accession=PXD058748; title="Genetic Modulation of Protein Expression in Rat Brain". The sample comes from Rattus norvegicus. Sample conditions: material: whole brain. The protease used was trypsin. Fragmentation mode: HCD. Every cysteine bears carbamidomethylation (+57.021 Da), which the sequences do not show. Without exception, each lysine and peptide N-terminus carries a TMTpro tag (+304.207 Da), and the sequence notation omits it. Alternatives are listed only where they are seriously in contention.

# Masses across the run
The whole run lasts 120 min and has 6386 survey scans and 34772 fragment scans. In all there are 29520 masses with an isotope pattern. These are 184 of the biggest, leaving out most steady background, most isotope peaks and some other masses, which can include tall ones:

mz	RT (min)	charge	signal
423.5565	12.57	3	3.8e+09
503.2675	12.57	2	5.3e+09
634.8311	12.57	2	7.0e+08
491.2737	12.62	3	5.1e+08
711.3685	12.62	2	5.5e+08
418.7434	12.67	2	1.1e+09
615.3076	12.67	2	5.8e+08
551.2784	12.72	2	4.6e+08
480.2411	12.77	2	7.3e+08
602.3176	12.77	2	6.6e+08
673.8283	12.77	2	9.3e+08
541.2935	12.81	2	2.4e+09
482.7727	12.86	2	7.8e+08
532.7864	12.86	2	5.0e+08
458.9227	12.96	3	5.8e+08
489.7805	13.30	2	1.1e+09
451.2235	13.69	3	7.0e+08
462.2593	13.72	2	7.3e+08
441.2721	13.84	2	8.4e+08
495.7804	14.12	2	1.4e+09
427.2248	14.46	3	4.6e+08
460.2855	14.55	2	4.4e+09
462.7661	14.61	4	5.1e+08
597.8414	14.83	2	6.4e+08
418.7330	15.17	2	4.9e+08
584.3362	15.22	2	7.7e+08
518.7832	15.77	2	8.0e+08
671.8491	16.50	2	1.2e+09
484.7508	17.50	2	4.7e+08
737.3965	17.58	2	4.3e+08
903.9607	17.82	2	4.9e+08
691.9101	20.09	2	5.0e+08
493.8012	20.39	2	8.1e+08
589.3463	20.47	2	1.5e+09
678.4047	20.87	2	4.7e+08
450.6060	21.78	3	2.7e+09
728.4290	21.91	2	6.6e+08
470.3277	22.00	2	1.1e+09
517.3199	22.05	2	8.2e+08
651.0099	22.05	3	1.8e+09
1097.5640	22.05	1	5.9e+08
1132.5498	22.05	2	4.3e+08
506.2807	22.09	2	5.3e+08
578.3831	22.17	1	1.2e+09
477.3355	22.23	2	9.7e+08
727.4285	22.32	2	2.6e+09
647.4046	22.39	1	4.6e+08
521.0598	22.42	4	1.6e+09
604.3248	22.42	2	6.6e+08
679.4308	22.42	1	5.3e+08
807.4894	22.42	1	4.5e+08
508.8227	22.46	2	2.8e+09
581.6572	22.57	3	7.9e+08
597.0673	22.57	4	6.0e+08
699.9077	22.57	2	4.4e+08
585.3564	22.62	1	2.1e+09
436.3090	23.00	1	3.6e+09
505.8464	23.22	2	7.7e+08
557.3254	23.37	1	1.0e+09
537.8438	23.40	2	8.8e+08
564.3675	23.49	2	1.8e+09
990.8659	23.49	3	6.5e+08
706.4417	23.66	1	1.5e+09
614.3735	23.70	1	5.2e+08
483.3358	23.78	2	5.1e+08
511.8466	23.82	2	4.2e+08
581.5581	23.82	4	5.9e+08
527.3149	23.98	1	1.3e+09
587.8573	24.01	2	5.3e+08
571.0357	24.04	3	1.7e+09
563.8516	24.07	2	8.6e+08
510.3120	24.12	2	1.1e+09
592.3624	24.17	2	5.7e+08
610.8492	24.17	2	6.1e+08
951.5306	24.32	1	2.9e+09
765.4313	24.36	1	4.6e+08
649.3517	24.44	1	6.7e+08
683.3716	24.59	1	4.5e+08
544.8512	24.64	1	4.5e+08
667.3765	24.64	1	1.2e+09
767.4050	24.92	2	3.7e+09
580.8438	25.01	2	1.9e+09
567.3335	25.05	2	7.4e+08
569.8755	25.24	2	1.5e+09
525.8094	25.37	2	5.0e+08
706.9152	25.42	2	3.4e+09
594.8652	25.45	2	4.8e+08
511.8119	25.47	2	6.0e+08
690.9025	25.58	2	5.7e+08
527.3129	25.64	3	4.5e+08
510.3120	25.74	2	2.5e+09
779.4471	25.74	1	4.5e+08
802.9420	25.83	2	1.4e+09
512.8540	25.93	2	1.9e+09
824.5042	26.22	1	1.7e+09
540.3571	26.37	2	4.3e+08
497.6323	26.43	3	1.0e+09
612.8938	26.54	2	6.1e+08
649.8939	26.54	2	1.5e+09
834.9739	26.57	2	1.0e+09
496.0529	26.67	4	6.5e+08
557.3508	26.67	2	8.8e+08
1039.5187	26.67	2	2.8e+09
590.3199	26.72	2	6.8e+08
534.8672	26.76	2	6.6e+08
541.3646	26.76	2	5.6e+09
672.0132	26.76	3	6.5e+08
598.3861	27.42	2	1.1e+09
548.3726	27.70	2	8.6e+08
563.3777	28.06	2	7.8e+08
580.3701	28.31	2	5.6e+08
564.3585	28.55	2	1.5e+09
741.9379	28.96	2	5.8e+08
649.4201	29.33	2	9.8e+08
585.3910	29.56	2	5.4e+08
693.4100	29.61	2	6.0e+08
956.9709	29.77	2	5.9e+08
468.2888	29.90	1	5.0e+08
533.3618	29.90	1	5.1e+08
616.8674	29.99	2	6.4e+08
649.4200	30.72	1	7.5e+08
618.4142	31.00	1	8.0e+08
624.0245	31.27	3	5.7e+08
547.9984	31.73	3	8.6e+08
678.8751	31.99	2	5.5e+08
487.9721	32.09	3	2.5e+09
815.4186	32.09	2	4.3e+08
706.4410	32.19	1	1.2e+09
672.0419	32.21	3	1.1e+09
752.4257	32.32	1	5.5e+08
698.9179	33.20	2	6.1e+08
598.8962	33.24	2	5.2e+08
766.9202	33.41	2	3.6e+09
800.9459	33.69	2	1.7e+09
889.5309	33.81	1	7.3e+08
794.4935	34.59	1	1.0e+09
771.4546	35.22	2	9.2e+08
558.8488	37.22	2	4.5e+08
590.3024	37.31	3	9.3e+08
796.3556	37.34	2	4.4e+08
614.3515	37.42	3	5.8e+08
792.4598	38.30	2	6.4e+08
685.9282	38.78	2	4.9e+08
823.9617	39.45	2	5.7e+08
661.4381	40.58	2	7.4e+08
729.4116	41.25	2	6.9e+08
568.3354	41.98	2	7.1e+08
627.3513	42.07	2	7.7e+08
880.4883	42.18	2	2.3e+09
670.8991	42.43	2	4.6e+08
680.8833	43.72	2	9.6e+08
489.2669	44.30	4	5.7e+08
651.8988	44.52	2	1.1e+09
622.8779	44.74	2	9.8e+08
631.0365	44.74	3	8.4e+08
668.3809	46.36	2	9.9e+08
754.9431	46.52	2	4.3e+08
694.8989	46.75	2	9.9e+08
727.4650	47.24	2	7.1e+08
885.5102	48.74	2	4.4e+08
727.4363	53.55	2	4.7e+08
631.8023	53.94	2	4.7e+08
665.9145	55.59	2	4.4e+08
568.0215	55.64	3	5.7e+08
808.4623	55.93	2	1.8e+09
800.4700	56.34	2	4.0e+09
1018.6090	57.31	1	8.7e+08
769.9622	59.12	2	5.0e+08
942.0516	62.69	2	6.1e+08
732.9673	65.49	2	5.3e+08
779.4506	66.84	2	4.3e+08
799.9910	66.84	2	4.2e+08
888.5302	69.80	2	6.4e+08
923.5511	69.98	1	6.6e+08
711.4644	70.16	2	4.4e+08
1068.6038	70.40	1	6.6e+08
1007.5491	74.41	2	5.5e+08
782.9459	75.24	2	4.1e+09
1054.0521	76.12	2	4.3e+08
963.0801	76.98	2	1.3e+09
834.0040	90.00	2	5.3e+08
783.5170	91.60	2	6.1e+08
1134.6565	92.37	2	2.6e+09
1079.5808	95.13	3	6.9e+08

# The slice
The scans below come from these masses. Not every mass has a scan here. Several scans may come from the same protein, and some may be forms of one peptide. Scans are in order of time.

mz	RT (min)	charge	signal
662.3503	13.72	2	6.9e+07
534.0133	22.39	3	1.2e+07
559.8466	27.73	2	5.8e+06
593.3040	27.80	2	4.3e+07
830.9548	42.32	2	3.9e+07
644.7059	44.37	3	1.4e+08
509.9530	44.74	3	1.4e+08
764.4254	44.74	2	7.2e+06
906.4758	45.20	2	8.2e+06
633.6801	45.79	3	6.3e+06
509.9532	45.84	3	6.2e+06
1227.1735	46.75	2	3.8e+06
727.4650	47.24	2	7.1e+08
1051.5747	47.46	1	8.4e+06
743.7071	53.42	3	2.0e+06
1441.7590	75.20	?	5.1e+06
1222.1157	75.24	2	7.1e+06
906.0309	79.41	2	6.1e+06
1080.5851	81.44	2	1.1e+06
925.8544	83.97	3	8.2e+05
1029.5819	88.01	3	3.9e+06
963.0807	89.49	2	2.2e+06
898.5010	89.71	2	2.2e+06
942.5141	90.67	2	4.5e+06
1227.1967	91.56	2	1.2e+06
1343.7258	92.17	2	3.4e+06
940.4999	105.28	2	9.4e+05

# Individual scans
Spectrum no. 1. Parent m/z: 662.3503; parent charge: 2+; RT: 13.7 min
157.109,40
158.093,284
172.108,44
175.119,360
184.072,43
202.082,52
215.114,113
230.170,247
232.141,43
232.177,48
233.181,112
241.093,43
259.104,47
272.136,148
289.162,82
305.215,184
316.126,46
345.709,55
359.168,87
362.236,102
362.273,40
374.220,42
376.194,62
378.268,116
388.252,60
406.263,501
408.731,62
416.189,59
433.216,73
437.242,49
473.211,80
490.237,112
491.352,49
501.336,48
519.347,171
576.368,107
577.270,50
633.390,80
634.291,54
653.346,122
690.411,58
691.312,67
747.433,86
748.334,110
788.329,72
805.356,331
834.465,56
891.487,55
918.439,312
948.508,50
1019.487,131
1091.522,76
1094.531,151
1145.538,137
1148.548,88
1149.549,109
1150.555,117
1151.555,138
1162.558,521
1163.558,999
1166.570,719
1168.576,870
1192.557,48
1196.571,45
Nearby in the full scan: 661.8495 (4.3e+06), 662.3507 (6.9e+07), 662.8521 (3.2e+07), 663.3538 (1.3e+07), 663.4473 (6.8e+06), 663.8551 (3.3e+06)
Likeliest peptide: TLGGGGSGGSGGR
Probability correct: 99%
Runners-up: none
From: SRC kinase signaling inhibitor 1 (Srcin1, Q9QXY2)
Assigned peaks: 175.12 y1+, 232.14 y2+, 289.16 y3+, 376.19 y4+, 433.22 y5+, 490.24 y6+, 577.27 y7+, 634.29 y8+, 691.31 y9+, 748.33 y10+, 805.36 y11+, 918.44 y12+, 406.26 b1+, 519.35 b2+, 576.37 b3+, 633.39 b4+, 690.41 b5+, 747.43 b6+, 834.47 b7+, 891.49 b8+, 948.51 b9+, 157.11 y1-H2O+, 158.09 y1-NH3+, 215.11 y2-NH3+, 272.14 y3-NH3+, 359.17 y4-NH3+, 416.19 y5-NH3+, 473.21 y6-NH3+, 788.33 y11-NH3+, 501.34 b2-H2O+, 378.27 a1+, 491.35 a2+, 653.35 precursor-H2O++, 184.07 GGS-H2O internal, 202.08 GGS internal, 259.10 GGGS internal, 305.22 cleaved tag

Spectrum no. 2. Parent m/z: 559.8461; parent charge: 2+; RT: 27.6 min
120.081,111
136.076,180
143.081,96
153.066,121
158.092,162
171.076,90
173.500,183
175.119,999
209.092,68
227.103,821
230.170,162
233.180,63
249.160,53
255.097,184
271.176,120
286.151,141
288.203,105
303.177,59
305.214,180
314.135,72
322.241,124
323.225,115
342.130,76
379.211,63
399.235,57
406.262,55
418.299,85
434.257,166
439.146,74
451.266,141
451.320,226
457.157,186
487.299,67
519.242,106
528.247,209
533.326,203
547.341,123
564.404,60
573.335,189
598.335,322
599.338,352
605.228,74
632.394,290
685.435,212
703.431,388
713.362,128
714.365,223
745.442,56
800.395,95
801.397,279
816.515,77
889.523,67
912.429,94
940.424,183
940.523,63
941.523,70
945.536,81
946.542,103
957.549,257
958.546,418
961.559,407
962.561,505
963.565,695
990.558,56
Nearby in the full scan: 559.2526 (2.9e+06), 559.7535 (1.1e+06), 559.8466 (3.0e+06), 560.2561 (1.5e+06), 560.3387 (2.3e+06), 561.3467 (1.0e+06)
Likeliest peptide: EVVALQR
Probability correct: 85%
Runners-up: none of these, probability 15%
From: DmX-like protein 1 (Dmxl1, A0A8I5ZU67)
Assigned peaks: 175.12 y1+, 303.18 y2+, 487.30 y4+, 685.44 y6+, 434.26 b1+, 533.33 b2+, 632.39 b3+, 703.43 b4+, 816.52 b5+, 158.09 y1-NH3+, 286.15 y2-NH3+, 399.24 y3-NH3+, 406.26 a1+, 305.21 cleaved tag

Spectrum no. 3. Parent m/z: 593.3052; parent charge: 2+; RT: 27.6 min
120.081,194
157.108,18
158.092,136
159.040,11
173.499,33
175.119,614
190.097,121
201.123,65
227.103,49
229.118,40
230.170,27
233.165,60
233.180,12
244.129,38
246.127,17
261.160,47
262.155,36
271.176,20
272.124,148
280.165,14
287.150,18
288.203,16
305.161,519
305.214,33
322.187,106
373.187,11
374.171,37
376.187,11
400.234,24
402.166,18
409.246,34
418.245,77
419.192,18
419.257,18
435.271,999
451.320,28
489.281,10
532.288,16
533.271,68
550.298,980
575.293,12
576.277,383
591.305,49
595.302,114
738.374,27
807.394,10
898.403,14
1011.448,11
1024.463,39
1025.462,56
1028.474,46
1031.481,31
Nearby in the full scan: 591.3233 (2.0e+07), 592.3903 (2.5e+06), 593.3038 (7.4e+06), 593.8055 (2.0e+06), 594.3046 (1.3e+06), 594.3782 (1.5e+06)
Likeliest peptide: NGDFCIR
Probability correct: 98%
Runners-up: none
From: Calpain-2 catalytic subunit (Capn2, Q07009)
Assigned peaks: 175.12 y1+, 288.20 y2+, 595.30 y4+, 419.26 b1+, 591.31 b3+, 738.37 b4+, 898.40 b5+, 157.11 y1-H2O+, 158.09 y1-NH3+, 271.18 y2-NH3+, 120.08 imm(F), 305.21 cleaved tag

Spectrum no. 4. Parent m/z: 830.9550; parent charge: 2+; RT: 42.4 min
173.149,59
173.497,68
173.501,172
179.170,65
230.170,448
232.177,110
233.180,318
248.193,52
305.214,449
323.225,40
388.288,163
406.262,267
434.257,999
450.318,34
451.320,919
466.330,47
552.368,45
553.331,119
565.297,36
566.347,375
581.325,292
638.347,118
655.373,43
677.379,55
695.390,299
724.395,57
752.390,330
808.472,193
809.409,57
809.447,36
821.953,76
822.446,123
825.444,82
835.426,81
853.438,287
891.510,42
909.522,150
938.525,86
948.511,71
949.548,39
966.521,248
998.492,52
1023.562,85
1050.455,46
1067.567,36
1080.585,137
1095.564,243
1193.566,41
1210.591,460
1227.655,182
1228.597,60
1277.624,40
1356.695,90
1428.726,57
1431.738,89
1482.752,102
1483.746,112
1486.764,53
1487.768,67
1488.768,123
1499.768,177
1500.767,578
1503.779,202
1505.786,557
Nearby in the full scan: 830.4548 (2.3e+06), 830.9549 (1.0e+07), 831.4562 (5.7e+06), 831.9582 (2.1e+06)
Likeliest peptide: EFGNTLEDK
Probability correct: 99%
Runners-up: none
From: Apolipoprotein C-I (Apoc1, P19939)
Assigned peaks: 451.32 y1+, 566.35 y2+, 695.39 y3+, 808.47 y4+, 909.52 y5+, 1023.56 y6+, 1080.59 y7+, 1227.66 y8+, 434.26 b1+, 581.33 b2+, 638.35 b3+, 752.39 b4+, 853.44 b5+, 966.52 b6+, 1095.56 b7+, 1210.59 b8+, 677.38 y3-H2O+, 891.51 y5-H2O+, 835.43 b5-H2O+, 948.51 b6-H2O+, 1193.57 b8-NH3+, 406.26 a1+, 553.33 a2+, 724.40 a4+, 825.44 a5+, 938.53 a6+, 1067.57 a7+, 821.95 precursor-H2O++, 822.45 precursor-NH3++, 305.21 cleaved tag

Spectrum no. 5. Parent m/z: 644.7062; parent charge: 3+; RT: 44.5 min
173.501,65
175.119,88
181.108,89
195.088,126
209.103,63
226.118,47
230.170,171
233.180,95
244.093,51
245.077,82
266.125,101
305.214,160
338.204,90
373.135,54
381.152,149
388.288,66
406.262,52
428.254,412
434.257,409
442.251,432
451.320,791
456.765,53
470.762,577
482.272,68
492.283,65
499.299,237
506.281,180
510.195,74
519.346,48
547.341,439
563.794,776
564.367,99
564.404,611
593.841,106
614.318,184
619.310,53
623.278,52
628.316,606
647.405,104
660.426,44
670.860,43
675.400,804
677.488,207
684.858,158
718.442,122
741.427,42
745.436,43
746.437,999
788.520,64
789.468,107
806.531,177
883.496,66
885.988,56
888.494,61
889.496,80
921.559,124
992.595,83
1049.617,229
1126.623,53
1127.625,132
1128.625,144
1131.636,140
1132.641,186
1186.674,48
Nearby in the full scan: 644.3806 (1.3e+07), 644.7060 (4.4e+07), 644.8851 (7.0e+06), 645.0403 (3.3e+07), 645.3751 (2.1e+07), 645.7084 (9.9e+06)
Likeliest peptide: ELQAHGADELLK
Probability correct: 99%
Runners-up: none
From: Actin-related protein 2/3 complex subunit 2 (Arpc2, P85970)
Assigned peaks: 451.32 y1+, 564.40 y2+, 677.49 y3+, 806.53 y4+, 921.56 y5+, 992.60 y6+, 1049.62 y7+, 1186.67 y8+, 593.84 y8++, 434.26 b1+, 547.34 b2+, 675.40 b3+, 746.44 b4+, 883.50 b5+, 442.25 b5++, 470.76 b6++, 506.28 b7++, 563.79 b8++, 628.32 b9++, 684.86 b10++, 788.52 y4-H2O+, 619.31 b9-H2O++, 406.26 a1+, 519.35 a2+, 647.41 a3+, 718.44 a4+, 181.11 AH-CO internal, 195.09 HG internal, 209.10 AH internal, 244.09 GAD internal, 245.08 DE internal, 266.13 AHG internal, 373.14 GADE internal, 381.15 HGAD internal, 305.21 cleaved tag

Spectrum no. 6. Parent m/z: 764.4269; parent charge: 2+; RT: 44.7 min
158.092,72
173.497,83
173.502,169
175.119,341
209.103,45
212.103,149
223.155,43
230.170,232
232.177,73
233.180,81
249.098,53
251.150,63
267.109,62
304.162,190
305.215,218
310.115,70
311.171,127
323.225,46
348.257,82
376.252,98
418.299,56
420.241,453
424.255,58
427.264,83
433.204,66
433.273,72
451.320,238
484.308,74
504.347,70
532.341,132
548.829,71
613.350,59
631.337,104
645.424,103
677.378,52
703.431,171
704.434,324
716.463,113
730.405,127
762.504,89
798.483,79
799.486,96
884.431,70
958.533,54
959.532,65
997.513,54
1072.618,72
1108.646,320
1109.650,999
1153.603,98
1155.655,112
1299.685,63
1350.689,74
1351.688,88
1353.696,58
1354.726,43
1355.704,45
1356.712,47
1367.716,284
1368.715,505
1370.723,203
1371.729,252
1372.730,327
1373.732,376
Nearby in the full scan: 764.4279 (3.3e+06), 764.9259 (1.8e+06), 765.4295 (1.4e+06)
Likeliest peptide: AGVLAHLEEER
Probability correct: 99%
Runners-up: none
From: Myosin-10 (Myh10, Q9JLT0)
Assigned peaks: 175.12 y1+, 304.16 y2+, 433.20 y3+, 376.25 b1+, 433.27 b2+, 532.34 b3+, 645.42 b4+, 716.46 b5+, 427.26 b6++, 158.09 y1-NH3+, 348.26 a1+, 504.35 a3+, 305.22 cleaved tag

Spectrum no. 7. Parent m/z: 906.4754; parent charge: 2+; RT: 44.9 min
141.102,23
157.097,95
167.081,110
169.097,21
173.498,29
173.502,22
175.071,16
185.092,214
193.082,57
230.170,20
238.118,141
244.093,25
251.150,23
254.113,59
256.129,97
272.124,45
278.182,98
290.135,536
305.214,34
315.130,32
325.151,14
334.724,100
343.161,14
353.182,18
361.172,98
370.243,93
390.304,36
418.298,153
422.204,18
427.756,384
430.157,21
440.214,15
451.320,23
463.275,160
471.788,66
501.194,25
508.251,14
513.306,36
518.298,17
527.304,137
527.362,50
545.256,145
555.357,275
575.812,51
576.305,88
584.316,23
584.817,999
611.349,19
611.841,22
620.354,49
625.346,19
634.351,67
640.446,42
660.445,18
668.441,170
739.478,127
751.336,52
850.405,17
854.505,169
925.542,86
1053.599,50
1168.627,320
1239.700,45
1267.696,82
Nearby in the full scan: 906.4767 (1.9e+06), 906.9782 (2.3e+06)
Likeliest peptide: LHLADAQDVPSAPSS
Probability correct: 99%
Runners-up: none
From: Coiled-coil domain containing 28A (Ccdc28a, Q498D0)
Assigned peaks: 193.08 y2+, 290.14 y3+, 361.17 y4+, 545.26 y6+, 418.30 b1+, 555.36 b2+, 668.44 b3+, 739.48 b4+, 854.51 b5+, 925.54 b6+, 1053.60 b7+, 527.30 b7++, 1168.63 b8+, 584.82 b8++, 1267.70 b9+, 634.35 b9++, 175.07 y2-H2O+, 272.12 y3-H2O+, 343.16 y4-H2O+, 518.30 b7-H2O++, 575.81 b8-H2O++, 576.31 b8-NH3++, 625.35 b9-H2O++, 390.30 a1+, 527.36 a2+, 640.45 a3+, 1239.70 a9+, 141.10 AP-CO internal, 157.10 PS-CO internal, 167.08 PS-H2O internal, 169.10 AP internal, 185.09 PS internal, 238.12 PSA-H2O internal, 244.09 QD internal, 251.15 HL internal, 256.13 PSA internal, 315.13 DAQ internal, 353.18 PSAP internal, 430.16 DAQD internal, 440.21 QDVP internal, 305.21 cleaved tag

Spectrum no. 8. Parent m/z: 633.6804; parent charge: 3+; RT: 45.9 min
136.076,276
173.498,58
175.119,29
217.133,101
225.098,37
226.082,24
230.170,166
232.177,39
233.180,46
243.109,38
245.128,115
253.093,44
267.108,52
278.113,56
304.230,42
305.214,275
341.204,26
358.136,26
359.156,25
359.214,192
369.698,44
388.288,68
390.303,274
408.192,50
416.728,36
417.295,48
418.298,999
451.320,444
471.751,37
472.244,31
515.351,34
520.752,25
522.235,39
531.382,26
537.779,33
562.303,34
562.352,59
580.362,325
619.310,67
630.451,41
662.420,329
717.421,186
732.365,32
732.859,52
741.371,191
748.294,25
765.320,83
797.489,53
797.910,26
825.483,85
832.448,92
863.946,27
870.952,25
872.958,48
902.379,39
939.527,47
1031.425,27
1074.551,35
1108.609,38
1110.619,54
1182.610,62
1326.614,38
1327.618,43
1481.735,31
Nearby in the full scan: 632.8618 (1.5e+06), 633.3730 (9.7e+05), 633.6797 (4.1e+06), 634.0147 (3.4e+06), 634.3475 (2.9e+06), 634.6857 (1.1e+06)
Likeliest peptide: LPFYNQDHEK
Probability correct: 99%
Runners-up: none
From: RAC-gamma serine/threonine-protein kinase (Akt3, Q63484) (or a close relative)
Assigned peaks: 451.32 y1+, 580.36 y2+, 717.42 y3+, 359.21 y3++, 832.45 y4+, 416.73 y4++, 1074.55 y6+, 537.78 y6++, 619.31 y7++, 1481.74 y9+, 741.37 y9++, 418.30 b1+, 515.35 b2+, 662.42 b3+, 825.48 b4+, 939.53 b5+, 1182.61 b7+, 562.35 y2-H2O+, 471.75 y5-H2O++, 472.24 y5-NH3++, 732.37 y9-H2O++, 732.86 y9-NH3++, 390.30 a1+, 797.49 a4+, 217.13 PF-CO internal, 225.10 DH-CO internal, 243.11 NQ internal, 245.13 PF internal, 253.09 DH internal, 267.11 HE internal, 278.11 YN internal, 358.14 NQD internal, 408.19 PFY internal, 522.24 PFYN internal, 765.32 PFYNQD internal, 136.08 imm(Y), 305.21 cleaved tag

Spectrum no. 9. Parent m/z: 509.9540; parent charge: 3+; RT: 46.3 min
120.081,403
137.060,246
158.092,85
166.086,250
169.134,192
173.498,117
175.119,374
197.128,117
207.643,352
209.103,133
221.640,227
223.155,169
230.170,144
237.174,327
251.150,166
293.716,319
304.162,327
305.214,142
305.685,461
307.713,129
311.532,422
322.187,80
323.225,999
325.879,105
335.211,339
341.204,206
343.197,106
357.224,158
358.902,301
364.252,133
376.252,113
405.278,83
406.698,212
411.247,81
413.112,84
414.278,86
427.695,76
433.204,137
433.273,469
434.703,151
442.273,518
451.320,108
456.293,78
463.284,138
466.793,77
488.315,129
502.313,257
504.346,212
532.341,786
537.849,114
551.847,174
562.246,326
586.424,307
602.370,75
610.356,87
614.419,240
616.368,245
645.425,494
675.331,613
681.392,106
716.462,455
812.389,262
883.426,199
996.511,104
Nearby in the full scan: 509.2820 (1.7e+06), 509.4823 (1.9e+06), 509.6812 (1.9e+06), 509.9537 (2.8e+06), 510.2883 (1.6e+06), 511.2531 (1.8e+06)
The same neutral mass as scan 6, at another charge, but 2 min later. The peaks in common include that scan's b1+, b2+, b3+, b4+, b5+, y1+, y2+ and y3+.
Likeliest peptide: AGVLAHLEEER
Probability correct: 99%
Runners-up: none
From: Myosin-10 (Myh10, Q9JLT0)
Assigned peaks: 175.12 y1+, 304.16 y2+, 433.20 y3+, 562.25 y4+, 675.33 y5+, 812.39 y6+, 406.70 y6++, 883.43 y7+, 996.51 y8+, 376.25 b1+, 433.27 b2+, 532.34 b3+, 645.43 b4+, 716.46 b5+, 158.09 y1-NH3+, 405.28 a2+, 504.35 a3+, 322.19 LAH internal, 305.21 cleaved tag

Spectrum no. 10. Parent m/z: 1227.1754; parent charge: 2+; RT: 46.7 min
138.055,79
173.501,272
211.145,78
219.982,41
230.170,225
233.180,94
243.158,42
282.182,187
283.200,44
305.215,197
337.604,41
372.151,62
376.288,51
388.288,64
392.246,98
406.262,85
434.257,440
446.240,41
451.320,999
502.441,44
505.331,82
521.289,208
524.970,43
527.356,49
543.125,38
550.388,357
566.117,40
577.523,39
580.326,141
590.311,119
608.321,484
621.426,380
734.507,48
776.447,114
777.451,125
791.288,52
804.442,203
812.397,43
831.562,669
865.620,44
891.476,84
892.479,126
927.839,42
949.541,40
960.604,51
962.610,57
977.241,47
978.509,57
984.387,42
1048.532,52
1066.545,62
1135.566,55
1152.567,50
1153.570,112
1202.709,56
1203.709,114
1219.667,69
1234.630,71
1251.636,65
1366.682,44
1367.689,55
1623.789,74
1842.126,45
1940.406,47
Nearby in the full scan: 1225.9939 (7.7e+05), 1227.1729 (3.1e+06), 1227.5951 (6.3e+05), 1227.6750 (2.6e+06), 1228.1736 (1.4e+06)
Likeliest peptide: ESSPVSSSSVNQEPLAVK
Probability correct: 99%
Runners-up: none
From: DmX-like protein 1 (Dmxl1, A0A8I5ZU67)
Assigned peaks: 451.32 y1+, 550.39 y2+, 621.43 y3+, 734.51 y4+, 831.56 y5+, 960.60 y6+, 1202.71 y8+, 434.26 b1+, 521.29 b2+, 608.32 b3+, 804.44 b5+, 891.48 b6+, 978.51 b7+, 1152.57 b9+, 1251.64 b10+, 590.31 b3-H2O+, 406.26 a1+, 580.33 a3+, 776.45 a5+, 211.15 PL internal, 282.18 PLA internal, 372.15 NQE internal, 305.22 cleaved tag

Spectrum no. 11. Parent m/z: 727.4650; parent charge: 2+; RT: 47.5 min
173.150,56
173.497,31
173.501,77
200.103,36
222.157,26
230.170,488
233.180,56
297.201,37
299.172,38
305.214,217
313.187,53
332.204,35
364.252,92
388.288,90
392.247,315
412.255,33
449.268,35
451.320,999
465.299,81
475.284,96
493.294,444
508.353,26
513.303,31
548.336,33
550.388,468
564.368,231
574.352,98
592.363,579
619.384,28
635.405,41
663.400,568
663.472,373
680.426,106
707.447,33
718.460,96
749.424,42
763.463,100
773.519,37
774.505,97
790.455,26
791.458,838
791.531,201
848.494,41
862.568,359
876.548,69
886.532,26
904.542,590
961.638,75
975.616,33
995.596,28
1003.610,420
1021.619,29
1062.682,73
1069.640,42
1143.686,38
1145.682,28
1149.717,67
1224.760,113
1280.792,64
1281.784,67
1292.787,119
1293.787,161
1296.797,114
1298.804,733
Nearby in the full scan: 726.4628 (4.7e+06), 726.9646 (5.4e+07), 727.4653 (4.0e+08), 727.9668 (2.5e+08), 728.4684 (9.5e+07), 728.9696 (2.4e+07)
Likeliest peptide: STVAQLVK
Probability correct: 99%
Runners-up: none
From: ATP synthase F(1) complex subunit alpha, mitochondrial (Atp5f1a, P15999)
Assigned peaks: 451.32 y1+, 550.39 y2+, 663.47 y3+, 791.53 y4+, 862.57 y5+, 961.64 y6+, 1062.68 y7+, 392.25 b1+, 493.29 b2+, 592.36 b3+, 663.40 b4+, 791.46 b5+, 904.54 b6+, 1003.61 b7+, 773.52 y4-H2O+, 774.51 y4-NH3+, 475.28 b2-H2O+, 574.35 b3-H2O+, 886.53 b6-H2O+, 364.25 a1+, 465.30 a2+, 564.37 a3+, 635.41 a4+, 763.46 a5+, 876.55 a6+, 975.62 a7+, 718.46 precursor-H2O++, 200.10 AQ internal, 299.17 VAQ internal, 313.19 AQL internal, 412.26 VAQL internal, 305.21 cleaved tag

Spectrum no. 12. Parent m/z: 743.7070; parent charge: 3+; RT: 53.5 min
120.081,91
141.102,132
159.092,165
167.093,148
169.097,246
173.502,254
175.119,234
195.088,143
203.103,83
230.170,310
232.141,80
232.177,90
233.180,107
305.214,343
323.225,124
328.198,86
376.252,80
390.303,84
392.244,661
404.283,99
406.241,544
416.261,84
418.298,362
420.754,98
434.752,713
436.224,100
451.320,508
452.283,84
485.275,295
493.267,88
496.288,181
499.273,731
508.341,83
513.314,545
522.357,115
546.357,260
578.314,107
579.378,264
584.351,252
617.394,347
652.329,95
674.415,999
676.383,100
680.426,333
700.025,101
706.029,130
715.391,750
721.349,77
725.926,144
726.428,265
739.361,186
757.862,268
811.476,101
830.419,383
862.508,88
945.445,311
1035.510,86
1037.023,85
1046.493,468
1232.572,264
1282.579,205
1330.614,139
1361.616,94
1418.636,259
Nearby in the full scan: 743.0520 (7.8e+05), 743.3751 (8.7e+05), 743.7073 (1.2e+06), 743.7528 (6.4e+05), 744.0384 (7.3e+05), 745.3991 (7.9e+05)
Likeliest peptide: LQAGHGEWTDDMAPALGR
Probability correct: 99%
Runners-up: none
From: E3 ubiquitin-protein ligase MIB2 (Mib2, Q68LP1)
Assigned peaks: 175.12 y1+, 232.14 y2+, 416.26 y4+, 513.31 y5+, 584.35 y6+, 715.39 y7+, 830.42 y8+, 945.45 y9+, 1046.49 y10+, 1232.57 y11+, 1361.62 y12+, 1418.64 y13+, 418.30 b1+, 546.36 b2+, 617.39 b3+, 674.42 b4+, 811.48 b5+, 406.24 b5++, 434.75 b6++, 499.27 b7++, 757.86 b11++, 328.20 y3-NH3+, 496.29 y5-NH3+, 390.30 a1+, 141.10 AP-CO internal, 167.09 GH-CO internal, 169.10 AP internal, 195.09 GH internal, 159.09 imm(W), 305.21 cleaved tag

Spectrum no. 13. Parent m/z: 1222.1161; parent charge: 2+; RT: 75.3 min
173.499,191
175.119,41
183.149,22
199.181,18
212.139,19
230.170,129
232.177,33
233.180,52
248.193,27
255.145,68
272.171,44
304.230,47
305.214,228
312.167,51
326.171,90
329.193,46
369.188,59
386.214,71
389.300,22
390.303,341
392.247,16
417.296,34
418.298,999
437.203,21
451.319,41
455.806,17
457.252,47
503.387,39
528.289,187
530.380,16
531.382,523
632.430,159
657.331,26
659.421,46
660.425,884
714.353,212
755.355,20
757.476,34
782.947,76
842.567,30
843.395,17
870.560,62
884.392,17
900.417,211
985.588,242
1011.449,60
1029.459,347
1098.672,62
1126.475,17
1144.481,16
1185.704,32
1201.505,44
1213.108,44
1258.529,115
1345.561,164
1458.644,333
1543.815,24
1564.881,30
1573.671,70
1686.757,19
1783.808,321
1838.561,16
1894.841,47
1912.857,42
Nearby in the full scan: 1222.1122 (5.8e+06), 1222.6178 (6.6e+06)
Likeliest peptide: LLEPLDLSGGDEGEGEAAGGPR
Probability correct: 99%
Runners-up: none
From: SKI2 subunit of superkiller complex (Skic2, A0ABK0KVJ4)
Assigned peaks: 175.12 y1+, 272.17 y2+, 329.19 y3+, 386.21 y4+, 457.25 y5+, 528.29 y6+, 657.33 y7+, 714.35 y8+, 843.40 y9+, 900.42 y10+, 1029.46 y11+, 1144.48 y12+, 1201.51 y13+, 1258.53 y14+, 1345.56 y15+, 1458.64 y16+, 1573.67 y17+, 1686.76 y18+, 1783.81 y19+, 1912.86 y20+, 418.30 b1+, 531.38 b2+, 660.43 b3+, 757.48 b4+, 870.56 b5+, 985.59 b6+, 1098.67 b7+, 1185.70 b8+, 1543.82 b12+, 255.15 y2-NH3+, 312.17 y3-NH3+, 369.19 y4-NH3+, 1011.45 y11-H2O+, 1126.48 y12-H2O+, 1894.84 y20-H2O+, 390.30 a1+, 503.39 a2+, 632.43 a3+, 842.57 a5+, 1213.11 precursor-H2O++, 326.17 PLD internal, 305.21 cleaved tag

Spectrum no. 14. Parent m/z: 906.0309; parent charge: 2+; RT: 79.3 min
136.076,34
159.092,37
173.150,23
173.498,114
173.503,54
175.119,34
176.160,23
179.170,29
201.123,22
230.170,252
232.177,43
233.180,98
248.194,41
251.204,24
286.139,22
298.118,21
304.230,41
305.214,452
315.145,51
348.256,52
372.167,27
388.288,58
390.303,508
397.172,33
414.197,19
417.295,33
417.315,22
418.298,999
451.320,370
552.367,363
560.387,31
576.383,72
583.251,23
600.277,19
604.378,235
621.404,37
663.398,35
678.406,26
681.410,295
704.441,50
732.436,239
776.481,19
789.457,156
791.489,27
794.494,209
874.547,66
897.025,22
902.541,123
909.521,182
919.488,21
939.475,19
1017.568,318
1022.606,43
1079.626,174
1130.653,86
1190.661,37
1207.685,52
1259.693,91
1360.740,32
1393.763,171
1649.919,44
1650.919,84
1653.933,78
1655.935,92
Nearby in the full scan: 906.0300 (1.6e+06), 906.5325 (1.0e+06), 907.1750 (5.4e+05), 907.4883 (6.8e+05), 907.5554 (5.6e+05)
Likeliest peptide: IWQGIDIETK
Probability correct: 99%
Runners-up: none
From: Calcineurin B homologous protein 3 (Tesc, A0ABK0LJW1)
Assigned peaks: 451.32 y1+, 552.37 y2+, 681.41 y3+, 794.49 y4+, 909.52 y5+, 1022.61 y6+, 1079.63 y7+, 1207.69 y8+, 1393.76 y9+, 418.30 b1+, 604.38 b2+, 732.44 b3+, 789.46 b4+, 902.54 b5+, 1017.57 b6+, 1130.65 b7+, 1259.69 b8+, 1360.74 b9+, 663.40 y3-H2O+, 776.48 y4-H2O+, 1190.66 y8-NH3+, 390.30 a1+, 576.38 a2+, 704.44 a3+, 874.55 a5+, 897.03 precursor-H2O++, 286.14 GID internal, 315.15 WQ internal, 372.17 WQG internal, 414.20 QGID internal, 159.09 imm(W), 305.21 cleaved tag

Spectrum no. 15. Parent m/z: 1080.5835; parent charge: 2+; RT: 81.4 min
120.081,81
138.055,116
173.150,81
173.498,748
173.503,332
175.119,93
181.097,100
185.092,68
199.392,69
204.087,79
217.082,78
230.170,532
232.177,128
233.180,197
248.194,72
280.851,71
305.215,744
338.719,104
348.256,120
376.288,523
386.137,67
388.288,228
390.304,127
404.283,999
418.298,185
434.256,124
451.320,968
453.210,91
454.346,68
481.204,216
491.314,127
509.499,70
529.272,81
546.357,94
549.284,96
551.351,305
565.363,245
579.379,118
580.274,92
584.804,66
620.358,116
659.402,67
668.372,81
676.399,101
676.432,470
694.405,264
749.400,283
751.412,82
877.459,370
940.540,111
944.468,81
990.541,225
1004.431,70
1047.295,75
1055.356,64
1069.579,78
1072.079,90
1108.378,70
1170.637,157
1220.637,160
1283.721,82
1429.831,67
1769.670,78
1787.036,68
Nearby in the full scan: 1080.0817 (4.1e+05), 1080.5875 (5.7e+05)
Likeliest peptide: VSEEQLTEFVENK
Probability correct: 99%
Runners-up: none
From: non-specific serine/threonine protein kinase (Lrrk2, F1LNJ1)
Assigned peaks: 451.32 y1+, 565.36 y2+, 694.41 y3+, 940.54 y5+, 1069.58 y6+, 1170.64 y7+, 1283.72 y8+, 404.28 b1+, 491.31 b2+, 620.36 b3+, 749.40 b4+, 877.46 b5+, 990.54 b6+, 1220.64 b8+, 676.40 y3-H2O+, 376.29 a1+, 1072.08 precursor-NH3++, 217.08 SE internal, 120.08 imm(F), 305.22 cleaved tag

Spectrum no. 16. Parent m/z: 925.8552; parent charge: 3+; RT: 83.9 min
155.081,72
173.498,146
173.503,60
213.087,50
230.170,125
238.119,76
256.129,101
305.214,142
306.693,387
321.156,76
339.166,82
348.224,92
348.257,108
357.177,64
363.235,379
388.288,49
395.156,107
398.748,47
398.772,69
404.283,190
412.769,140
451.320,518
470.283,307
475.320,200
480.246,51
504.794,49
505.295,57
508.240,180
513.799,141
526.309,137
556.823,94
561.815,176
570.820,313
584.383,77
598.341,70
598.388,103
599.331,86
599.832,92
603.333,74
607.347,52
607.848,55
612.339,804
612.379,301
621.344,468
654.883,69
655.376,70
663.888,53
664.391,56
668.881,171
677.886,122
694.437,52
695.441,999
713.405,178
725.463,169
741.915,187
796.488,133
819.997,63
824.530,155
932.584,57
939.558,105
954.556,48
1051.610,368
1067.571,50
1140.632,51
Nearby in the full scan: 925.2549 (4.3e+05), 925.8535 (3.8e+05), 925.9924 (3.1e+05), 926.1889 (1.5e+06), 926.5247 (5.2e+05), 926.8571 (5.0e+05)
Likeliest peptide: VAHLVDSNTLAGLEPGTTPFK
Probability correct: 99%
Runners-up: none
From: Transmembrane protein 132E (Tmem132e, A0A096MJF9)
Assigned peaks: 451.32 y1+, 598.39 y2+, 695.44 y3+, 348.22 y3++, 796.49 y4+, 398.75 y4++, 954.56 y6+, 1051.61 y7+, 526.31 y7++, 404.28 b1+, 475.32 b2+, 612.38 b3+, 306.69 b3++, 725.46 b4+, 363.24 b4++, 824.53 b5+, 412.77 b5++, 939.56 b6+, 470.28 b6++, 513.80 b7++, 1140.63 b8+, 570.82 b8++, 621.34 b9++, 677.89 b10++, 713.41 b11++, 741.92 b12++, 504.79 b7-H2O++, 561.82 b8-H2O++, 612.34 b9-H2O++, 668.88 b10-H2O++, 584.38 a3+, 155.08 PG internal, 238.12 PGT-H2O internal, 256.13 PGT internal, 357.18 PGTT internal, 305.21 cleaved tag, 505.30 b7-H2O++ isotope

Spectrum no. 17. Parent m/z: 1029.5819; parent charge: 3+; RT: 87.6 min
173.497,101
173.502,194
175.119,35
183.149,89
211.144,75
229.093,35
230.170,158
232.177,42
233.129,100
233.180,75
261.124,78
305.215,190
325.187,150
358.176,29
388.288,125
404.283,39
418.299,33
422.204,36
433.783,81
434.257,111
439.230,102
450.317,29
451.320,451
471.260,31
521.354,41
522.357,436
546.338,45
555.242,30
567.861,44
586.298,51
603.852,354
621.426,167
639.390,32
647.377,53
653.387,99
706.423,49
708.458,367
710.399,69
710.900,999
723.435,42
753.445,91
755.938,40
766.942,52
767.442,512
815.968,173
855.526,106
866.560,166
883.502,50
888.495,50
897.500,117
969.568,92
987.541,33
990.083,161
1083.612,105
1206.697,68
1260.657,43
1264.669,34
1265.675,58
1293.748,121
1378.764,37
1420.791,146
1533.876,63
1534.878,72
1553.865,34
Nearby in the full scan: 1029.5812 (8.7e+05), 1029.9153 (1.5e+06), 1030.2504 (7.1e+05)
Likeliest peptide: EKPQDVDLPYPLNNFSVAK
Probability correct: 99%
Runners-up: none
From: RAC-gamma serine/threonine-protein kinase (Akt3, Q63484)
Assigned peaks: 451.32 y1+, 522.36 y2+, 621.43 y3+, 708.46 y4+, 855.53 y5+, 969.57 y6+, 1083.61 y7+, 1293.75 y9+, 647.38 y9++, 1553.87 y11+, 434.26 b1+, 866.56 b2+, 433.78 b2++, 546.34 b4++, 1206.70 b5+, 603.85 b5++, 653.39 b6++, 1420.79 b7+, 710.90 b7++, 1533.88 b8+, 767.44 b8++, 815.97 b9++, 897.50 b10++, 888.50 b10-H2O++, 183.15 LP-CO internal, 211.14 LP internal, 229.09 NN internal, 233.13 PY-CO internal, 261.12 PY internal, 325.19 PLN internal, 358.18 PYP internal, 439.23 PLNN internal, 471.26 LPYP internal, 555.24 PQDVD internal, 586.30 PLNNF internal, 305.22 cleaved tag, 1534.88 b8+ isotope

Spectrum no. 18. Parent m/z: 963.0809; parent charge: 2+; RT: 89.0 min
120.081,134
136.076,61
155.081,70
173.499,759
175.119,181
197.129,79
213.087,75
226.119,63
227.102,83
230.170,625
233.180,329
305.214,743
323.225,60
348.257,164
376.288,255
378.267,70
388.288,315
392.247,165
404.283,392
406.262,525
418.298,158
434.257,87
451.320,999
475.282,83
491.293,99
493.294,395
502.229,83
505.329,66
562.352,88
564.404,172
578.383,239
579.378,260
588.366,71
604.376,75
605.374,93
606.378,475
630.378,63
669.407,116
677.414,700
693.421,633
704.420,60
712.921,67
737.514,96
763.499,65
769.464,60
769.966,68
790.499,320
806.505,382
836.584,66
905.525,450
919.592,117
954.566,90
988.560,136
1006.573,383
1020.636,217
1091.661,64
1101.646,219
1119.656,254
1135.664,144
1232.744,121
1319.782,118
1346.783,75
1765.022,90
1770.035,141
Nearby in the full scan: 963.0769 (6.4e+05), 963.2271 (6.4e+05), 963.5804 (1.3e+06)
Likeliest peptide: TSIAIDTIINQK
Probability correct: 99%
Runners-up: none
From: ATP synthase F(1) complex subunit alpha, mitochondrial (Atp5f1a, P15999)
Assigned peaks: 451.32 y1+, 579.38 y2+, 693.42 y3+, 806.51 y4+, 919.59 y5+, 1020.64 y6+, 1135.66 y7+, 1319.78 y9+, 406.26 b1+, 493.29 b2+, 606.38 b3+, 677.41 b4+, 790.50 b5+, 905.53 b6+, 1006.57 b7+, 1119.66 b8+, 1232.74 b9+, 1346.78 b10+, 562.35 y2-NH3+, 475.28 b2-H2O+, 588.37 b3-H2O+, 988.56 b7-H2O+, 1101.65 b8-H2O+, 378.27 a1+, 578.38 a3+, 1091.66 a8+, 954.57 precursor-NH3++, 305.21 cleaved tag

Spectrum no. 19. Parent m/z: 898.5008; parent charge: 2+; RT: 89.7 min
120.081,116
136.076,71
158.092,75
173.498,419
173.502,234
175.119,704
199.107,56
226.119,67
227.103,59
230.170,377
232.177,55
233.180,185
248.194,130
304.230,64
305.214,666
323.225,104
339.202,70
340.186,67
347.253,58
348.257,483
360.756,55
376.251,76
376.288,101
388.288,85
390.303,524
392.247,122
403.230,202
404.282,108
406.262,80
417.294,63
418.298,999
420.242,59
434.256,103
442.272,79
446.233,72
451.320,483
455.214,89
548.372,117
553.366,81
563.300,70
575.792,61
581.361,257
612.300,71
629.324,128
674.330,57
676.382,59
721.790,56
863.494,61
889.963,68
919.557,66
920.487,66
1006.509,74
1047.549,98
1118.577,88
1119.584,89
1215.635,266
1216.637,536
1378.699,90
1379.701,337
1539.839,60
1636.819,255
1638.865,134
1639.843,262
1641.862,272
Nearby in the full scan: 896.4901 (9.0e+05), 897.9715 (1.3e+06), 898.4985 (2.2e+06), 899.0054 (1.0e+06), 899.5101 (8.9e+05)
Likeliest peptide: IYPAGLFTPELDR
Probability correct: 95%
Runners-up: none
From: Cytochrome b5 reductase 4 (Cyb5r4, Q68EJ0)
Assigned peaks: 175.12 y1+, 403.23 y3+, 629.32 y5+, 1047.55 y9+, 1118.58 y10+, 1215.64 y11+, 1378.70 y12+, 418.30 b1+, 581.36 b2+, 919.56 b6+, 158.09 y1-NH3+, 612.30 y5-NH3+, 390.30 a1+, 553.37 a2+, 226.12 PAG internal, 339.20 PAGL internal, 340.19 PEL internal, 455.21 PELD internal, 120.08 imm(F), 136.08 imm(Y), 305.21 cleaved tag, 1119.58 y10+ isotope

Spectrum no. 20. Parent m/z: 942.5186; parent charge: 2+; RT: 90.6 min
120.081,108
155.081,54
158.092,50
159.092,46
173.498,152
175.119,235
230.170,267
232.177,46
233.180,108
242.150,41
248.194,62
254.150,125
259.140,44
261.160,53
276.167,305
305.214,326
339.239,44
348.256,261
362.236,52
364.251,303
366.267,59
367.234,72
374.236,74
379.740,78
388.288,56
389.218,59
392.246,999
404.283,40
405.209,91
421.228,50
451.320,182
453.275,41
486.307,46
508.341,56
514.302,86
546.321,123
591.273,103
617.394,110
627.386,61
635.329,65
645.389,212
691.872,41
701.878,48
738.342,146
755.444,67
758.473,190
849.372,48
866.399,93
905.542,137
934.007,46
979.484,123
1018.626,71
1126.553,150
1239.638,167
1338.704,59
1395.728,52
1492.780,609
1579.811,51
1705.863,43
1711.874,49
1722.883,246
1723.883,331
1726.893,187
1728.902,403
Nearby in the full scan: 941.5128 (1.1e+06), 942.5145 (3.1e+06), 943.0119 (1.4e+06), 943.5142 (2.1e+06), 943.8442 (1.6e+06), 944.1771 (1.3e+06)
Likeliest peptide: SPGVLFLQFGEETR
Probability correct: 90%
Runners-up: none
From: SRC kinase signaling inhibitor 1 (Srcin1, Q9QXY2)
Assigned peaks: 175.12 y1+, 276.17 y2+, 405.21 y3+, 591.27 y5+, 738.34 y6+, 866.40 y7+, 979.48 y8+, 1126.55 y9+, 1239.64 y10+, 1338.70 y11+, 1395.73 y12+, 1492.78 y13+, 392.25 b1+, 546.32 b3+, 645.39 b4+, 758.47 b5+, 905.54 b6+, 1018.63 b7+, 158.09 y1-NH3+, 259.14 y2-NH3+, 849.37 y7-NH3+, 364.25 a1+, 617.39 a4+, 934.01 precursor-NH3++, 155.08 PG internal, 242.15 LQ internal, 254.15 PGV internal, 261.16 LF internal, 367.23 PGVL internal, 389.22 FLQ internal, 514.30 PGVLF internal, 627.39 PGVLFL internal, 120.08 imm(F), 305.21 cleaved tag

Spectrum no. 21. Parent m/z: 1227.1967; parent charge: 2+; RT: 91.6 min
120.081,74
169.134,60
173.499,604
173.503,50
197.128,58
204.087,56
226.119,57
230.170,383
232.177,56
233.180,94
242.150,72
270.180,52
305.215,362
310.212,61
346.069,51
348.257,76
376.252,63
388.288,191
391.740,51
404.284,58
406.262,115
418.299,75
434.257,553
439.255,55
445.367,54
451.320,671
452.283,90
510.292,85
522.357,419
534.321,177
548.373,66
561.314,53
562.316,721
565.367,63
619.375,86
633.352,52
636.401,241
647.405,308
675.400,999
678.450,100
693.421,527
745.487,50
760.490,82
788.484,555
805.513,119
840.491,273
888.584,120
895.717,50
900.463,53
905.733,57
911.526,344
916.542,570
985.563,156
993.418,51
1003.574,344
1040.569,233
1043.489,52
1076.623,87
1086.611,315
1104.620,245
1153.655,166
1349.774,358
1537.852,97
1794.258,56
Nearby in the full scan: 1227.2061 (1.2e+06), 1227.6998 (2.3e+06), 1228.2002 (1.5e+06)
Likeliest peptide: EQLLQSTPVLEAFGNAK
Probability correct: 99%
Runners-up: none
From: Unconventional myosin-Ib (Myo1b, Q05096)
Assigned peaks: 451.32 y1+, 522.36 y2+, 636.40 y3+, 693.42 y4+, 840.49 y5+, 911.53 y6+, 1040.57 y7+, 1153.66 y8+, 1349.77 y10+, 1537.85 y12+, 434.26 b1+, 562.32 b2+, 675.40 b3+, 788.48 b4+, 916.54 b5+, 1003.57 b6+, 1104.62 b7+, 619.38 y3-NH3+, 985.56 b6-H2O+, 1086.61 b7-H2O+, 406.26 a1+, 534.32 a2+, 647.41 a3+, 760.49 a4+, 1076.62 a7+, 169.13 PV-CO internal, 197.13 PV internal, 242.15 QL internal, 310.21 PVL internal, 439.26 PVLE internal, 510.29 PVLEA internal, 120.08 imm(F), 305.22 cleaved tag

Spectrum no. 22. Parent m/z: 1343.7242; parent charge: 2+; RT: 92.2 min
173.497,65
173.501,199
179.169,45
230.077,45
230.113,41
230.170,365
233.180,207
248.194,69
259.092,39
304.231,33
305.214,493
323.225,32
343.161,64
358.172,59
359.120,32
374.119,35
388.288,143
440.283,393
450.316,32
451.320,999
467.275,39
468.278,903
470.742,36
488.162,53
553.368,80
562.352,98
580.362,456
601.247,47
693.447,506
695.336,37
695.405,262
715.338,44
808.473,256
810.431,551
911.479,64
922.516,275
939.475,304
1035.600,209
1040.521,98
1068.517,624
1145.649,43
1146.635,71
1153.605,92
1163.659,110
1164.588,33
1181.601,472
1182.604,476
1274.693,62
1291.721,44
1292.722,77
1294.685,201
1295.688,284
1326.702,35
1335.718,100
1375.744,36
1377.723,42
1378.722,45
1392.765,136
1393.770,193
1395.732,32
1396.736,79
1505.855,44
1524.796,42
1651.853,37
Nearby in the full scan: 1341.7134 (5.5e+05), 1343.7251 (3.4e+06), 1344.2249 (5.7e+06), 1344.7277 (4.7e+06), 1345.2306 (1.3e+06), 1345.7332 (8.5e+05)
Likeliest peptide: YLNDEELITQQLNDLEK
Probability correct: 99%
Runners-up: none
From: SRC kinase signaling inhibitor 1 (Srcin1, Q9QXY2)
Assigned peaks: 451.32 y1+, 580.36 y2+, 693.45 y3+, 808.47 y4+, 922.52 y5+, 1035.60 y6+, 1163.66 y7+, 1291.72 y8+, 1392.77 y9+, 1505.86 y10+, 468.28 b1+, 695.41 b3+, 810.43 b4+, 939.48 b5+, 1068.52 b6+, 1181.60 b7+, 1294.69 b8+, 1395.73 b9+, 1651.85 b11+, 562.35 y2-H2O+, 1145.65 y7-H2O+, 1146.64 y7-NH3+, 1274.69 y8-NH3+, 1375.74 y9-NH3+, 1377.72 b9-H2O+, 440.28 a1+, 553.37 a2+, 911.48 a5+, 1040.52 a6+, 1153.61 a7+, 230.08 ND internal, 230.11 TQ internal, 259.09 EE internal, 343.16 LND internal, 358.17 TQQ internal, 359.12 NDE internal, 374.12 DEE internal, 488.16 NDEE internal, 305.21 cleaved tag, 1182.60 b7+ isotope, 1295.69 b8+ isotope, 1378.72 b9-H2O+ isotope, 1393.77 y9+ isotope

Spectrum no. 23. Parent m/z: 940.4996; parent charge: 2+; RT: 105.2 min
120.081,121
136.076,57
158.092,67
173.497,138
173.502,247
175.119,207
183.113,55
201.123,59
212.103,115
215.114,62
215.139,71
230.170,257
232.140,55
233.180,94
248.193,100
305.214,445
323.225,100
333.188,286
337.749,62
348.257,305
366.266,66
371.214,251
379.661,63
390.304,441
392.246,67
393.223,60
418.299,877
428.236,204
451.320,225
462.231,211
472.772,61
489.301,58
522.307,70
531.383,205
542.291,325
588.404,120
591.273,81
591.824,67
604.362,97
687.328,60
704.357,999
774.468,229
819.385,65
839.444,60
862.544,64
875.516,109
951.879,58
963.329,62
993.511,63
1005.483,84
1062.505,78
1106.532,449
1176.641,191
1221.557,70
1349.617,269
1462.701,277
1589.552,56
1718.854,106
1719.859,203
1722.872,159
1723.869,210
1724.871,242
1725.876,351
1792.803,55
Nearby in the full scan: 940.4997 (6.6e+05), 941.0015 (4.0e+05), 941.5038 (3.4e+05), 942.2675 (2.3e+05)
Likeliest peptide: ILGADTSVDLEETGR
Probability correct: 99%
Runners-up: none
From: ATP synthase F(1) complex subunit alpha, mitochondrial (Atp5f1a, P15999)
Assigned peaks: 175.12 y1+, 232.14 y2+, 333.19 y3+, 462.23 y4+, 591.27 y5+, 704.36 y6+, 819.39 y7+, 1005.48 y9+, 1106.53 y10+, 1221.56 y11+, 1349.62 y13+, 1462.70 y14+, 418.30 b1+, 531.38 b2+, 588.40 b3+, 774.47 b5+, 875.52 b6+, 1176.64 b9+, 158.09 y1-NH3+, 215.11 y2-NH3+, 687.33 y6-NH3+, 390.30 a1+, 305.21 cleaved tag

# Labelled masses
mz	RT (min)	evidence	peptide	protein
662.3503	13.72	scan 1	TLGGGGSGGSGGR	Srcin1
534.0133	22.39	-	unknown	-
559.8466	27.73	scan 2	EVVALQR	Dmxl1
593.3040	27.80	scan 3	NGDFCIR	Capn2
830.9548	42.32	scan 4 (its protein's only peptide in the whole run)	EFGNTLEDK	Apoc1 (rests on one peptide)
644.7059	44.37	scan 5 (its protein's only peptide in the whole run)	ELQAHGADELLK	Arpc2 (rests on one peptide)
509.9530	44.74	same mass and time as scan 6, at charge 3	AGVLAHLEEER	Myh10
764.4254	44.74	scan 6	AGVLAHLEEER	Myh10
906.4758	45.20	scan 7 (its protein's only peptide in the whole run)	LHLADAQDVPSAPSS	Ccdc28a (rests on one peptide)
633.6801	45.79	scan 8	LPFYNQDHEK	Akt3 (or a close relative)
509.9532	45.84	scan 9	AGVLAHLEEER	Myh10
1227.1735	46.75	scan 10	ESSPVSSSSVNQEPLAVK	Dmxl1
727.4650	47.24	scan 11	STVAQLVK	Atp5f1a
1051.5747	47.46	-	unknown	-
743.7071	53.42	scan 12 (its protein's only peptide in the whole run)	LQAGHGEWTDDMAPALGR	Mib2 (rests on one peptide)
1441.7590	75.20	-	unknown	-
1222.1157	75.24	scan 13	LLEPLDLSGGDEGEGEAAGGPR	Skic2
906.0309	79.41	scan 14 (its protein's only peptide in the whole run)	IWQGIDIETK	Tesc (rests on one peptide)
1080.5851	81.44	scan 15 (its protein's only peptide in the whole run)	VSEEQLTEFVENK	Lrrk2 (rests on one peptide)
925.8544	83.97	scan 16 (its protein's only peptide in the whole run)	VAHLVDSNTLAGLEPGTTPFK	Tmem132e (rests on one peptide)
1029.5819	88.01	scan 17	EKPQDVDLPYPLNNFSVAK	Akt3
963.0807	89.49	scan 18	TSIAIDTIINQK	Atp5f1a
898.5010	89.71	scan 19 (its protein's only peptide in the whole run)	IYPAGLFTPELDR	Cyb5r4 (rests on one peptide)
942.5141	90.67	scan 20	SPGVLFLQFGEETR	Srcin1
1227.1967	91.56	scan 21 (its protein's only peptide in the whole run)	EQLLQSTPVLEAFGNAK	Myo1b (rests on one peptide)
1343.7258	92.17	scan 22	YLNDEELITQQLNDLEK	Srcin1
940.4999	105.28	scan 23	ILGADTSVDLEETGR	Atp5f1a

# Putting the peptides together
- Scans 1, 20 and 22: 3 peptides of SRC kinase signaling inhibitor 1 (Srcin1, Q9QXY2). These scans cover residues 64-76, 214-227 and 756-772 of its 1197 residues.
- Scans 2 and 10: 2 peptides of DmX-like protein 1 (Dmxl1, A0A8I5ZU67). These scans cover residues 2062-2068 and 2432-2449 of its 3064 residues.
- Scans 8 and 17: 2 peptides of RAC-gamma serine/threonine-protein kinase (Akt3, Q63484). These scans cover residues 40-58 and 344-353 of its 479 residues. 1 of the peptides could also come from a close relative.
- Scans 11, 18 and 23: 3 peptides of ATP synthase F(1) complex subunit alpha, mitochondrial (Atp5f1a, P15999). These scans cover residues 59-73, 219-230 and 254-261 of its 553 residues.